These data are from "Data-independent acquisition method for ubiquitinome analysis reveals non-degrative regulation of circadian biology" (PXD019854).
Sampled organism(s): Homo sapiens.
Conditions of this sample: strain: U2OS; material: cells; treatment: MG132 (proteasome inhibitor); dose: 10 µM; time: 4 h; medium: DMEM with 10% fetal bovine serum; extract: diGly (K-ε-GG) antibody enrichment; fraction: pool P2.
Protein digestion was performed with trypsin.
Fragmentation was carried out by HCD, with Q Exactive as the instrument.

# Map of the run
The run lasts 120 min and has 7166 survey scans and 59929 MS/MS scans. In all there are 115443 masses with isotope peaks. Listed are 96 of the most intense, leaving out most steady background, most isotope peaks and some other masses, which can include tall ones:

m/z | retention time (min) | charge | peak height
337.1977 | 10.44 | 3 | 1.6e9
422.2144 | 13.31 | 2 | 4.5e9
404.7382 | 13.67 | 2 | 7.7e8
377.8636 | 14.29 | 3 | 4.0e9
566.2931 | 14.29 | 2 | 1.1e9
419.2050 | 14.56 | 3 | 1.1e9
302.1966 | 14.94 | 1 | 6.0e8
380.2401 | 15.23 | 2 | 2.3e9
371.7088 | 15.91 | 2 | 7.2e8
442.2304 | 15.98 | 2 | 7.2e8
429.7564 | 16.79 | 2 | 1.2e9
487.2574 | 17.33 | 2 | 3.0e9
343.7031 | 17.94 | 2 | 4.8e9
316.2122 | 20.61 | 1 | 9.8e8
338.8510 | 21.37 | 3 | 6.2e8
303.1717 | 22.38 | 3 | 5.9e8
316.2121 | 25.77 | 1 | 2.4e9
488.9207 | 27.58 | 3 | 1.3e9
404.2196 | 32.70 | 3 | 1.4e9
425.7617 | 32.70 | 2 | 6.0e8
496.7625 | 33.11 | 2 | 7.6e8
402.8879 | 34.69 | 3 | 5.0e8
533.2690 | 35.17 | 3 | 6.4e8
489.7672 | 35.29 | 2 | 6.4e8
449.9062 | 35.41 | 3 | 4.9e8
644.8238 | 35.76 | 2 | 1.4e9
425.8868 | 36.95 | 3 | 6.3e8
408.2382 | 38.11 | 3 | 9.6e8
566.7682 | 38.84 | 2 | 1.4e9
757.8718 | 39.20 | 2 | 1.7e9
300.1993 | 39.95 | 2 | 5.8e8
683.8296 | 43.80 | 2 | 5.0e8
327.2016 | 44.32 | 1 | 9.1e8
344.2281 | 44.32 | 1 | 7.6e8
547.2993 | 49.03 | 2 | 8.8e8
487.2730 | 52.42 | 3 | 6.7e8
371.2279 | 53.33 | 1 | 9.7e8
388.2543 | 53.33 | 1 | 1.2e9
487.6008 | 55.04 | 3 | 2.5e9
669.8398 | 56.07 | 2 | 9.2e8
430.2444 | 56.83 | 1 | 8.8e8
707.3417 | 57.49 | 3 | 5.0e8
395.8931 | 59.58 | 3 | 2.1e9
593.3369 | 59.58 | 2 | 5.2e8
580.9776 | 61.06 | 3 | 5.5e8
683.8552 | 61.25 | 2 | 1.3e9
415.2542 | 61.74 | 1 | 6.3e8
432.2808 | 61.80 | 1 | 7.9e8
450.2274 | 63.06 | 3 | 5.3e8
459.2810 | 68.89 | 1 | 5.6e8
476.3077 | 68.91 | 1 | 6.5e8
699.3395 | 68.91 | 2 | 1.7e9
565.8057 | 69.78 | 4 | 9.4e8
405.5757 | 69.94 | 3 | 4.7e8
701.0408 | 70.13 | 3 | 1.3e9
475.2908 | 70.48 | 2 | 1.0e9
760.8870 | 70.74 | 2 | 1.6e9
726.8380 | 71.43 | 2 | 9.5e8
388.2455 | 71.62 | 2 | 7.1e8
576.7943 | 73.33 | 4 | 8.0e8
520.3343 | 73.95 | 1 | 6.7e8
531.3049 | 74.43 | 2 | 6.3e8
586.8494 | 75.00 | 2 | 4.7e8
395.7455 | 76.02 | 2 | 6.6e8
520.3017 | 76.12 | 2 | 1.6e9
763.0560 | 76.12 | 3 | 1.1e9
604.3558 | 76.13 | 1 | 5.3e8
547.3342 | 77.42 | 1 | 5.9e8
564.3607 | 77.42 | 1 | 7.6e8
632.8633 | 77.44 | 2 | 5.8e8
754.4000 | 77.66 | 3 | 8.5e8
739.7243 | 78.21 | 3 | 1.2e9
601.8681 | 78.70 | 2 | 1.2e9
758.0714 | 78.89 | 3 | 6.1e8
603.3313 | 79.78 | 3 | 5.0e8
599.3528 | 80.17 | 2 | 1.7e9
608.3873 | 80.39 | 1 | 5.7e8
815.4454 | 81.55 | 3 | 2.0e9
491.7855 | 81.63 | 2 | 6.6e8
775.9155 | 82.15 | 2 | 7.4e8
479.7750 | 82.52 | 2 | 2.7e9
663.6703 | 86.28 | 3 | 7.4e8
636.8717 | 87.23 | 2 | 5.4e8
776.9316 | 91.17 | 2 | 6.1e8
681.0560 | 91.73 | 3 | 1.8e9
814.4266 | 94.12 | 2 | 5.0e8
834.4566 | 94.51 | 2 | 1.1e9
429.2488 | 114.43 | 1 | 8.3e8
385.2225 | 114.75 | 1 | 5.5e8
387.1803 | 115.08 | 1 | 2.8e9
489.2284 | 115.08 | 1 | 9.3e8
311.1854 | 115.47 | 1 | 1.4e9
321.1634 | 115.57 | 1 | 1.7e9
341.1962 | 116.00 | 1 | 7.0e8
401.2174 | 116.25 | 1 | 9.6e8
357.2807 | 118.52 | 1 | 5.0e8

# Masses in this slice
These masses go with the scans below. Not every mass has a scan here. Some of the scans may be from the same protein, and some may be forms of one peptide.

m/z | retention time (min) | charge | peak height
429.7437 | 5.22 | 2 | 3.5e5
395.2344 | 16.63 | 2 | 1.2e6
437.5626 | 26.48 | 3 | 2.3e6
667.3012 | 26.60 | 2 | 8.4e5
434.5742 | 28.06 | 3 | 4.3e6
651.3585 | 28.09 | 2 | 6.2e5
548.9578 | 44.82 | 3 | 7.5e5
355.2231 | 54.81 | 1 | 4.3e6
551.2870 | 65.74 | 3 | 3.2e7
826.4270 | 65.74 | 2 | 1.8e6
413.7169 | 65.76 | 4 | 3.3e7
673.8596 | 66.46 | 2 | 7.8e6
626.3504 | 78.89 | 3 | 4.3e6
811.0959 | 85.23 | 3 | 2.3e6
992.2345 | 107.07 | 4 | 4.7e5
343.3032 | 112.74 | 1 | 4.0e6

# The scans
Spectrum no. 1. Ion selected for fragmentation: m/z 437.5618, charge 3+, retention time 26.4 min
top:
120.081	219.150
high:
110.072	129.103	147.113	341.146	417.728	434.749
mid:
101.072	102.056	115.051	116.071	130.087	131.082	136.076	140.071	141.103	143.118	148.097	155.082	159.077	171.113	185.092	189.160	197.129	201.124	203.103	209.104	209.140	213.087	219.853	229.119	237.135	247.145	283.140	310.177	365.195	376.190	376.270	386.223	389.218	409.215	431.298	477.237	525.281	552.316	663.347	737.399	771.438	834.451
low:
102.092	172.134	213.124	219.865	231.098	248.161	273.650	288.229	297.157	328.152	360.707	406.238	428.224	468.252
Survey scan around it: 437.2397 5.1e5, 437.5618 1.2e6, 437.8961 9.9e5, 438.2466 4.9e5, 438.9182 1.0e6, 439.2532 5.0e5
Ion assignments:
- 120.081: imm(F)
- 219.150: a2
- 417.728: y6^2
- 129.103: y1-H2O
- 147.113: y1
- 247.145: b2
- 130.087: y1-NH3
- 136.076: imm(Y)
- 552.316: y3
- 310.177: y2
- 834.451: y6
- 737.399: y5
- 229.119: int(VE)
- 213.087: int(ET-H2O)
- 203.103: int(ET-CO)
- 201.124: int(VE-CO)
- 409.215: y6-NH3^2
- 283.140: int(PGQ)
- 663.347: y4-NH3
- 376.190: b3
- 477.237: b4
- 102.056: imm(E)
- 525.281: int(PGQK(+114.04))
- 155.082: int(PG)
- 101.072: imm(Q)
- 231.098: int(ET)
- 428.224: int(GQK(+114.04))
- 328.152: int(ETP)
- 468.252: y7^2
First choice: FVETPGQK(+114.04)YK [confident]
Source protein: Lupus La protein (SSB, P05455)

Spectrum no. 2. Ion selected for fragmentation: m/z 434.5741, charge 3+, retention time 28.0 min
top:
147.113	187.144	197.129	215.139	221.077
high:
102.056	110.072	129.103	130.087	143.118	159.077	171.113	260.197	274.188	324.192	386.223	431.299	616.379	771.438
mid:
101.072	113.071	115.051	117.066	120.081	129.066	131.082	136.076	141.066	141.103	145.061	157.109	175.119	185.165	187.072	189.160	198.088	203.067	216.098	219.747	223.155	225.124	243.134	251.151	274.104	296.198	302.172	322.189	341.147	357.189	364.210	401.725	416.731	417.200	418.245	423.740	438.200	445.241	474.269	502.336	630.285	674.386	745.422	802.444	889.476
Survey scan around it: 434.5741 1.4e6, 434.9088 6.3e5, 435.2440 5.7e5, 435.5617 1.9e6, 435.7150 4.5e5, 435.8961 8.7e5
Ion assignments:
- 215.139: a2
- 147.113: y1
- 129.103: y1-H2O
- 260.197: y2
- 130.087: y1-NH3
- 324.192: b3-H2O
- 616.379: y4
- 102.056: a1
- 802.444: y6
- 243.134: b2
- 502.336: y3
- 225.124: b2-H2O
- 889.476: y7
- 745.422: y5
- 445.241: y7^2
- 198.088: int(ASG-H2O)
- 274.104: int(SGE)
- 401.725: y6^2
- 216.098: int(ASG)
- 364.210: y5-H2O^2
First choice: ELVASGENK(+114.04)IK [confident]
Source protein: Isoform 3 of Glutaminase kidney isoform, mitochondrial (GLS, O94925-3) (or a close relative)

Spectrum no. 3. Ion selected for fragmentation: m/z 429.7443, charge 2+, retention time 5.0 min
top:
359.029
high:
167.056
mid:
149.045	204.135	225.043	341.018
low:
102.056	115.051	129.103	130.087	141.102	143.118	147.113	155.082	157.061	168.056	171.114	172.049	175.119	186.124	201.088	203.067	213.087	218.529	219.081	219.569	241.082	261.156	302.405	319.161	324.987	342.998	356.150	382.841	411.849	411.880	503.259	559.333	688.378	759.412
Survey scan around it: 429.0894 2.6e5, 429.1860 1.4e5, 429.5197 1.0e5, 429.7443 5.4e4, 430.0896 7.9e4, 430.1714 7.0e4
Ion assignments:
- 143.118: a2
- 688.378: y5
- 559.333: y4
- 175.119: y1
- 759.412: y6
- 171.114: b2
- 102.056: imm(E)
First choice: VAEAK(+114.04)AR [fairly confident]
Source protein: pre-rRNA 2'-O-ribose RNA methyltransferase FTSJ3 (FTSJ3, Q8IY81)

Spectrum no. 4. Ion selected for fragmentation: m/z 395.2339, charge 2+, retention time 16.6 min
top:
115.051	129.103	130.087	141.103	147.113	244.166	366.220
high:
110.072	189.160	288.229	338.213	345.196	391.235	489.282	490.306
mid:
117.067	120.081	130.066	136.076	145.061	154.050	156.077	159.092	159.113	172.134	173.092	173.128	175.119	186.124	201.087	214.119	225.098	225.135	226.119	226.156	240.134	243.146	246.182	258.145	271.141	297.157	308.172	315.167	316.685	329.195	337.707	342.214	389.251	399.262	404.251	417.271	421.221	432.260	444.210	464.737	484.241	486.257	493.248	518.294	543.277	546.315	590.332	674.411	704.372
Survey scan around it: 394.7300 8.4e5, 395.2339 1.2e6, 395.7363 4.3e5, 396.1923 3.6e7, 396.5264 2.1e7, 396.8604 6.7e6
Ion assignments: nothing assigned
First choice: none found

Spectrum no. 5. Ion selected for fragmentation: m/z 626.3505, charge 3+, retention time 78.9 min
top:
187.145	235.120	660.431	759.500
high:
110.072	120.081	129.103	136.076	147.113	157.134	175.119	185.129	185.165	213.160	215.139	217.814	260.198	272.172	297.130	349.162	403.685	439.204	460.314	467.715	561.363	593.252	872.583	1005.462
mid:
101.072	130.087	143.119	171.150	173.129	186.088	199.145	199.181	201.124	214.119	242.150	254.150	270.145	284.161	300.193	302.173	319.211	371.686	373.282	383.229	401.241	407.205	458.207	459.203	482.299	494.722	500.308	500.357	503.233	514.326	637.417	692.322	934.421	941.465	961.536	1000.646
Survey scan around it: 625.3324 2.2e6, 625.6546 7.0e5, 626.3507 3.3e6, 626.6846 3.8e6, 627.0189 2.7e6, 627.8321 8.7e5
Ion assignments:
- 759.500: y7
- 660.431: y6
- 187.145: y3^2
- 235.120: b2
- 185.165: int(IV-CO)
- 157.134: int(AI-CO)
- 561.363: y5
- 1005.462: b10
- 110.072: imm(H)
- 297.130: b5^2
- 467.715: b9^2
- 872.583: y8
- 147.113: y1
- 349.162: b3
- 129.103: y1-H2O
- 185.129: int(AI)
- 260.198: y2
- 403.685: b7^2
- 593.252: b5
- 439.204: b8^2
- 460.314: y4
- 213.160: int(IV)
- 459.203: b9-NH3^2
- 171.150: int(VV-CO)
- 284.161: int(TSL-H2O)
- 201.124: int(VT)
- 503.233: b10^2
- 173.129: int(VT-CO)
- 130.087: y1-NH3
- 1000.646: y10
- 186.088: int(NA)
- 401.241: int(VTSL)
- 692.322: b6
- 941.465: b10-CH4SO
- 300.193: int(VVT)
- 302.173: int(TSL)
- 934.421: b9
- 242.150: int(GAI)
- 214.119: int(VN)
- 199.145: int(VV)
- 494.722: b10-NH3^2
- 458.207: int(NPM(+15.99)V)
- 373.282: y3
First choice: PHNPM(+15.99)VNAGAIVVTSLIK [confident]
Source protein: Isoform 3 of Glutaminase kidney isoform, mitochondrial (GLS, O94925-3) (or a close relative)

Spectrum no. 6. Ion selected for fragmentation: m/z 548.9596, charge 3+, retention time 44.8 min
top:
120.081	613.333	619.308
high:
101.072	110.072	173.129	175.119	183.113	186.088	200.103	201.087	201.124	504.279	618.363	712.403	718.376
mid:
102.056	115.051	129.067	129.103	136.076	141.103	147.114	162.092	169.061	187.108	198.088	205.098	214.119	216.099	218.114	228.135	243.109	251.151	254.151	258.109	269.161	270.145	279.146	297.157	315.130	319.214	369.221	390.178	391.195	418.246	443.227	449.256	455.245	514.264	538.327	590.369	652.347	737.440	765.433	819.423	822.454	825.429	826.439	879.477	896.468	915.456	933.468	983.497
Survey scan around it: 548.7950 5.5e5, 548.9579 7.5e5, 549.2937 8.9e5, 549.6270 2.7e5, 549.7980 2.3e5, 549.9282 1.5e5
Ion assignments:
- 619.308: y5
- 613.333: b5
- 504.279: y4
- 175.119: y1
- 718.376: y6
- 712.403: b6
- 514.264: b4
- 391.195: y3
- 826.439: b7
- 819.423: y7
- 297.157: b2-NH3
- 933.468: y8
- 455.245: b8-H2O^2
- 915.456: y8-H2O
- 102.056: imm(E)
- 443.227: b3
First choice: K(+114.04)AEAVVNTVDISER [confident]
Source protein: pre-rRNA 2'-O-ribose RNA methyltransferase FTSJ3 (FTSJ3, Q8IY81)

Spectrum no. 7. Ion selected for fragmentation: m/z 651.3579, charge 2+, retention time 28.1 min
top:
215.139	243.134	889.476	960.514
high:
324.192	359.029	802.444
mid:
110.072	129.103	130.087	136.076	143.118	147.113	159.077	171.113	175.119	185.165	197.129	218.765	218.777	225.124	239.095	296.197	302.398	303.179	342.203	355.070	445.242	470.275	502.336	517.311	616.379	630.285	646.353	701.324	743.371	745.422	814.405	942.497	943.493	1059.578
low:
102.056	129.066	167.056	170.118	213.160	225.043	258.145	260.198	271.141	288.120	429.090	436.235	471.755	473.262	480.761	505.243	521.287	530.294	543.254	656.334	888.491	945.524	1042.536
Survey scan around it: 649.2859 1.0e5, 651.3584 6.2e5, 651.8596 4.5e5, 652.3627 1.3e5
Same neutral mass as scan 2, at another charge and at about the same time. Shared peaks include that scan's y1, y2, y3, y4, y5, y6, y7 and y7^2.
Ion assignments:
- 243.134: b2
- 215.139: a2
- 960.514: y8
- 889.476: y7
- 324.192: b3-H2O
- 802.444: y6
- 1059.578: y9
- 225.124: b2-H2O
- 342.203: b3
- 147.113: y1
- 616.379: y4
- 171.113: int(VA)
- 143.118: int(VA-CO)
- 129.103: y1-H2O
- 130.087: y1-NH3
- 502.336: y3
- 745.422: y5
- 159.077: int(AS)
- 445.242: y7^2
- 185.165: int(LV-CO)
- 943.493: y8-NH3
- 470.275: int(NK(+114.04)I)
- 942.497: y8-H2O
- 260.198: y2
- 480.761: y8^2
- 102.056: a1
- 521.287: y9-H2O^2
- 436.235: y7-H2O^2
- 213.160: int(LV)
- 471.755: y8-H2O^2
- 543.254: int(GENK(+114.04))
- 530.294: y9^2
- 258.145: int(VAS)
First choice: ELVASGENK(+114.04)IK [confident]
Source protein: Isoform 3 of Glutaminase kidney isoform, mitochondrial (GLS, O94925-3) (or a close relative)

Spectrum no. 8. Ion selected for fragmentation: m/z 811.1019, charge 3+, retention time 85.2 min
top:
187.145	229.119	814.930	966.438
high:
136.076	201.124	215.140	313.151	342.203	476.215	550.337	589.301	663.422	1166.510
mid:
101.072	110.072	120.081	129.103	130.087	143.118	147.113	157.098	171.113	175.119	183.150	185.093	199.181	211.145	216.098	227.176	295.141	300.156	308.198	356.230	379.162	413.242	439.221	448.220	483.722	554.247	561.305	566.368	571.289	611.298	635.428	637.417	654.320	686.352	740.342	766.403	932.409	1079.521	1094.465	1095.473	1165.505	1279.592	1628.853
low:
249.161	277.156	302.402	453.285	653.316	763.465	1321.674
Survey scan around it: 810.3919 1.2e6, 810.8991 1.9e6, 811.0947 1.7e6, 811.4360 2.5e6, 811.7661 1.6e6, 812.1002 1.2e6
Ion assignments:
- 187.145: a2
- 814.930: y12^2
- 966.438: y7
- 663.422: int(PPIK(+114.04)L)
- 136.076: imm(Y)
- 476.215: int(PSQY)
- 313.151: int(PSQ)
- 550.337: int(PPIK(+114.04))
- 589.301: int(PSQYL)
- 215.140: b2
- 101.072: imm(Q)
- 483.722: y7^2
- 295.141: int(PSQ-H2O)
- 175.119: y1
- 1079.521: y8
- 566.368: int(PIK(+114.04)L)
- 1628.853: y12
- 740.342: y5
- 766.403: y11^2
- 686.352: int(PSQYLP)
- 308.198: int(LPP)
- 611.298: y4
- 379.162: int(SQY)
- 453.285: int(PIK(+114.04))
First choice: TLPSQYLPPIK(+114.04)LPEEC(+57.02)IYR [fairly confident]
Source protein: Mediator of RNA polymerase II transcription subunit 13 (MED13, Q9UHV7)
Another precursor seems to contribute: DLLIAYYDVDYEK, charge 2, m/z 810.40; its peaks: y1 147.113, b2 229.119, b3 342.203, y3 439.221, y4 554.247, y5 653.316, y8 1094.465, y9 1165.505

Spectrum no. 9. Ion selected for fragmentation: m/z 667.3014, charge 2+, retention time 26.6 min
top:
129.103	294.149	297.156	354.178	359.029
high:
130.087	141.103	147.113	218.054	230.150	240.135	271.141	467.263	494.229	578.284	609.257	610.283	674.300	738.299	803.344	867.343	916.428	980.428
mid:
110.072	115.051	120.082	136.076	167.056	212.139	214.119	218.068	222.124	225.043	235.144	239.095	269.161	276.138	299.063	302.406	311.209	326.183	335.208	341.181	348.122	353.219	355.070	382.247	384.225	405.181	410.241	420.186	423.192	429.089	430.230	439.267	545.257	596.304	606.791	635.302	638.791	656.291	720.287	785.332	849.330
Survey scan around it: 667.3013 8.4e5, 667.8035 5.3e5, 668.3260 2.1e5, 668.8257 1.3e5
Ion assignments:
- 354.178: b2
- 129.103: y1-H2O
- 294.149: y2
- 916.428: y8-CH4SO
- 867.343: y7
- 803.344: y7-CH4SO
- 494.229: y4
- 980.428: y8
- 609.257: y5
- 230.150: y2-CH4SO
- 467.263: b3
- 738.299: y6
- 147.113: y1
- 674.300: y6-CH4SO
- 130.087: y1-NH3
- 430.230: y4-CH4SO
- 326.183: a2
- 545.257: y5-CH4SO
- 405.181: y3-H2O
- 439.267: a3
- 720.287: y6-H2O
- 423.192: y3
- 596.304: b4
- 635.302: parent-CH4SO^2
- 276.138: y2-H2O
- 849.330: y7-H2O
- 348.122: int(AEM(+15.99))
First choice: (-17.03)-QK(+114.04)LEEDAEM(+15.99)K [confident]
Source protein: Lupus La protein (SSB, P05455)

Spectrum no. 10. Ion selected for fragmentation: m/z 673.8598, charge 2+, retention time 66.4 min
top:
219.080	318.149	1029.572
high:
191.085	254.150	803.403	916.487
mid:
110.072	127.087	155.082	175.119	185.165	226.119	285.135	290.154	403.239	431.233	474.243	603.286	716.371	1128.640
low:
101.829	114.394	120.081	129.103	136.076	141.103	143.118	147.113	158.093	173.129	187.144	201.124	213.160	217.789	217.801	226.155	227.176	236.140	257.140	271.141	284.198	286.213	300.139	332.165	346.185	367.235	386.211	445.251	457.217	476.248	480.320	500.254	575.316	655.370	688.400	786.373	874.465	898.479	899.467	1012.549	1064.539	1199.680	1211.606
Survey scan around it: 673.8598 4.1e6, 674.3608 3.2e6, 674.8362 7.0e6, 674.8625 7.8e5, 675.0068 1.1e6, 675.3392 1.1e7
Ion assignments:
- 318.149: b3
- 219.080: b2
- 1029.572: y9
- 916.487: y8
- 803.403: y7
- 191.085: a2
- 254.150: b3-CH4SO
- 1128.640: y10
- 290.154: a3
- 175.119: y1
- 474.243: y4
- 431.233: b4
- 603.286: y5
- 716.371: y6
- 403.239: a4
- 155.082: b2-CH4SO
- 185.165: int(VI-CO)
- 300.139: b3-H2O
- 346.185: y3
- 367.235: b4-CH4SO
- 201.124: int(LS)
- 213.160: int(VI)
- 480.320: b5-CH4SO
- 786.373: y7-NH3
- 1199.680: y11
- 284.198: int(AVI)
- 1012.549: y9-NH3
- 457.217: y4-NH3
- 898.479: y8-H2O
- 173.129: int(LS-CO)
- 227.176: int(IL)
- 899.467: y8-NH3
- 158.093: y1-NH3
First choice: M(+15.99)AVILSLEQGNR [confident]
Source protein: TP53-binding protein 1 (TP53BP1, Q12888)

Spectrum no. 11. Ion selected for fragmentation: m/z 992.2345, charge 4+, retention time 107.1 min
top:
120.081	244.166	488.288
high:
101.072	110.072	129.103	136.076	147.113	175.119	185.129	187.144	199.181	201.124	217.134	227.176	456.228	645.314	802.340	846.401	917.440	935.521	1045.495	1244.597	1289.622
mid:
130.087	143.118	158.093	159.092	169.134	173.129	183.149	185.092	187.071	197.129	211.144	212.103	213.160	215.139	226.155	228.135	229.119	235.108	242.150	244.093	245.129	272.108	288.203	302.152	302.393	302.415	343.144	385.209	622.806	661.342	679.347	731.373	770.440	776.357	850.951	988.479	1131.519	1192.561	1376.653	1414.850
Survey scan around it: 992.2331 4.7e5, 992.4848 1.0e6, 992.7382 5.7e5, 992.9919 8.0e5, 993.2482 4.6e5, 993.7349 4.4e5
Ion assignments:
- 120.081: imm(F)
- 244.166: y2
- 488.288: y4
- 645.314: y12^2
- 1045.495: y10
- 129.103: y1-H2O
- 1289.622: y12
- 101.072: imm(Q)
- 147.113: y1
- 1244.597: b10
- 917.440: y8
- 846.401: y7
- 302.152: int(PFG)
- 622.806: b10^2
- 1376.653: y13
- 226.155: y2-H2O
- 988.479: y9
- 1131.519: b9
- 130.087: y1-NH3
- 1192.561: y11
- 731.373: y6
- 679.347: b11^2
First choice: ESEK(+114.04)LSDDLILLLQDQC(+57.02)TNLFSPFGAADQDPFPK [fairly confident]
Source protein: Mediator of RNA polymerase II transcription subunit 13 (MED13, Q9UHV7)

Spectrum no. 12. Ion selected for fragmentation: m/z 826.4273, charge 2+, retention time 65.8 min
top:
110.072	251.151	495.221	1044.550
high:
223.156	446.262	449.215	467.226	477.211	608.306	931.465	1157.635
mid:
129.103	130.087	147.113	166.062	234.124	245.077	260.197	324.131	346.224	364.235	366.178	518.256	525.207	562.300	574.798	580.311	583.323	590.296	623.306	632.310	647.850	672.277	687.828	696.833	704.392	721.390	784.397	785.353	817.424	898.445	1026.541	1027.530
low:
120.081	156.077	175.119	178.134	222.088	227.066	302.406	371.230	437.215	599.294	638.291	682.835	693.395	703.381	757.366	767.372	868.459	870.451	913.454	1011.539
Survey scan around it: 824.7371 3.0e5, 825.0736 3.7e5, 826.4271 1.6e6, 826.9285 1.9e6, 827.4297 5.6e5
Ion assignments:
- 110.072: imm(H)
- 495.221: b4
- 251.151: int(LH)
- 1044.550: y9
- 608.306: b5
- 477.211: b4-H2O
- 467.226: a4
- 223.156: int(LH-CO)
- 931.465: y8
- 1157.635: y10
- 446.262: y4
- 364.235: int(LHI)
- 784.397: y7
- 260.197: y2
- 580.311: a5
- 583.323: y5
- 647.850: y11^2
- 147.113: y1
- 129.103: y1-H2O
- 590.296: b5-H2O
- 245.077: b2
- 696.833: b12^2
- 721.390: b6
- 687.828: b12-H2O^2
- 704.392: y12^2
- 130.087: y1-NH3
- 817.424: parent-H2O^2
- 1027.530: y9-NH3
- 366.178: int(DLH)
- 324.131: int(HGE)
- 632.310: b11^2
- 1026.541: y9-H2O
- 623.306: b11-H2O^2
- 703.381: b6-H2O
- 371.230: y3-H2O
- 227.066: b2-H2O
- 437.215: int(HGEI)
- 120.081: imm(F)
- 913.454: y8-H2O
- 767.372: y7-NH3
- 868.459: b7
- 693.395: a6
First choice: EDLHILFSNHGEIK [confident]
Source protein: Lupus La protein (SSB, P05455)

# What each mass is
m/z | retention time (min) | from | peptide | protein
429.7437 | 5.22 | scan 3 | VAEAK(+114.04)AR | FTSJ3
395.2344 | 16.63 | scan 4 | unassigned | -
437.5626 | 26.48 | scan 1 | FVETPGQK(+114.04)YK | SSB
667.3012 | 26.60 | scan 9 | (-17.03)-QK(+114.04)LEEDAEM(+15.99)K | SSB
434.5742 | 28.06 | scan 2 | ELVASGENK(+114.04)IK | GLS (or a close relative)
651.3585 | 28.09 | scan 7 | ELVASGENK(+114.04)IK | GLS (or a close relative)
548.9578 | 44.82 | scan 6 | K(+114.04)AEAVVNTVDISER | FTSJ3
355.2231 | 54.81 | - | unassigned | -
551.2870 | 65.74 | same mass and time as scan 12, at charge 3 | EDLHILFSNHGEIK | SSB
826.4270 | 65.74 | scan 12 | EDLHILFSNHGEIK | SSB
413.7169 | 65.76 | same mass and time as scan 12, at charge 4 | EDLHILFSNHGEIK | SSB
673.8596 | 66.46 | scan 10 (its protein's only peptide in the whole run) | M(+15.99)AVILSLEQGNR | TP53BP1 (rests on one peptide)
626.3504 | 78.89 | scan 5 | PHNPM(+15.99)VNAGAIVVTSLIK | GLS (or a close relative)
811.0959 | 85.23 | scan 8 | TLPSQYLPPIK(+114.04)LPEEC(+57.02)IYR | MED13
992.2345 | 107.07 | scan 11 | ESEK(+114.04)LSDDLILLLQDQC(+57.02)TNLFSPFGAADQDPFPK | MED13
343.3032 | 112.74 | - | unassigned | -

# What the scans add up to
- Scans 1, 9 and 12: 3 peptides of Lupus La protein (SSB, P05455). These scans cover residues 167-176, 215-224 and 247-260 of its 408 residues.
- Scans 2, 5 and 7: 2 peptides of Isoform 3 of Glutaminase kidney isoform, mitochondrial (GLS, O94925-3). These scans cover residues 122-132 and 329-346 of its 598 residues. Each could also come from a close relative.
- Scans 3 and 6: 2 peptides of pre-rRNA 2'-O-ribose RNA methyltransferase FTSJ3 (FTSJ3, Q8IY81). These scans cover residues 742-748 and 763-776 of its 847 residues.
- Scans 8 and 11: 2 peptides of Mediator of RNA polymerase II transcription subunit 13 (MED13, Q9UHV7). These scans cover residues 922-940 and 1180-1213 of its 2174 residues.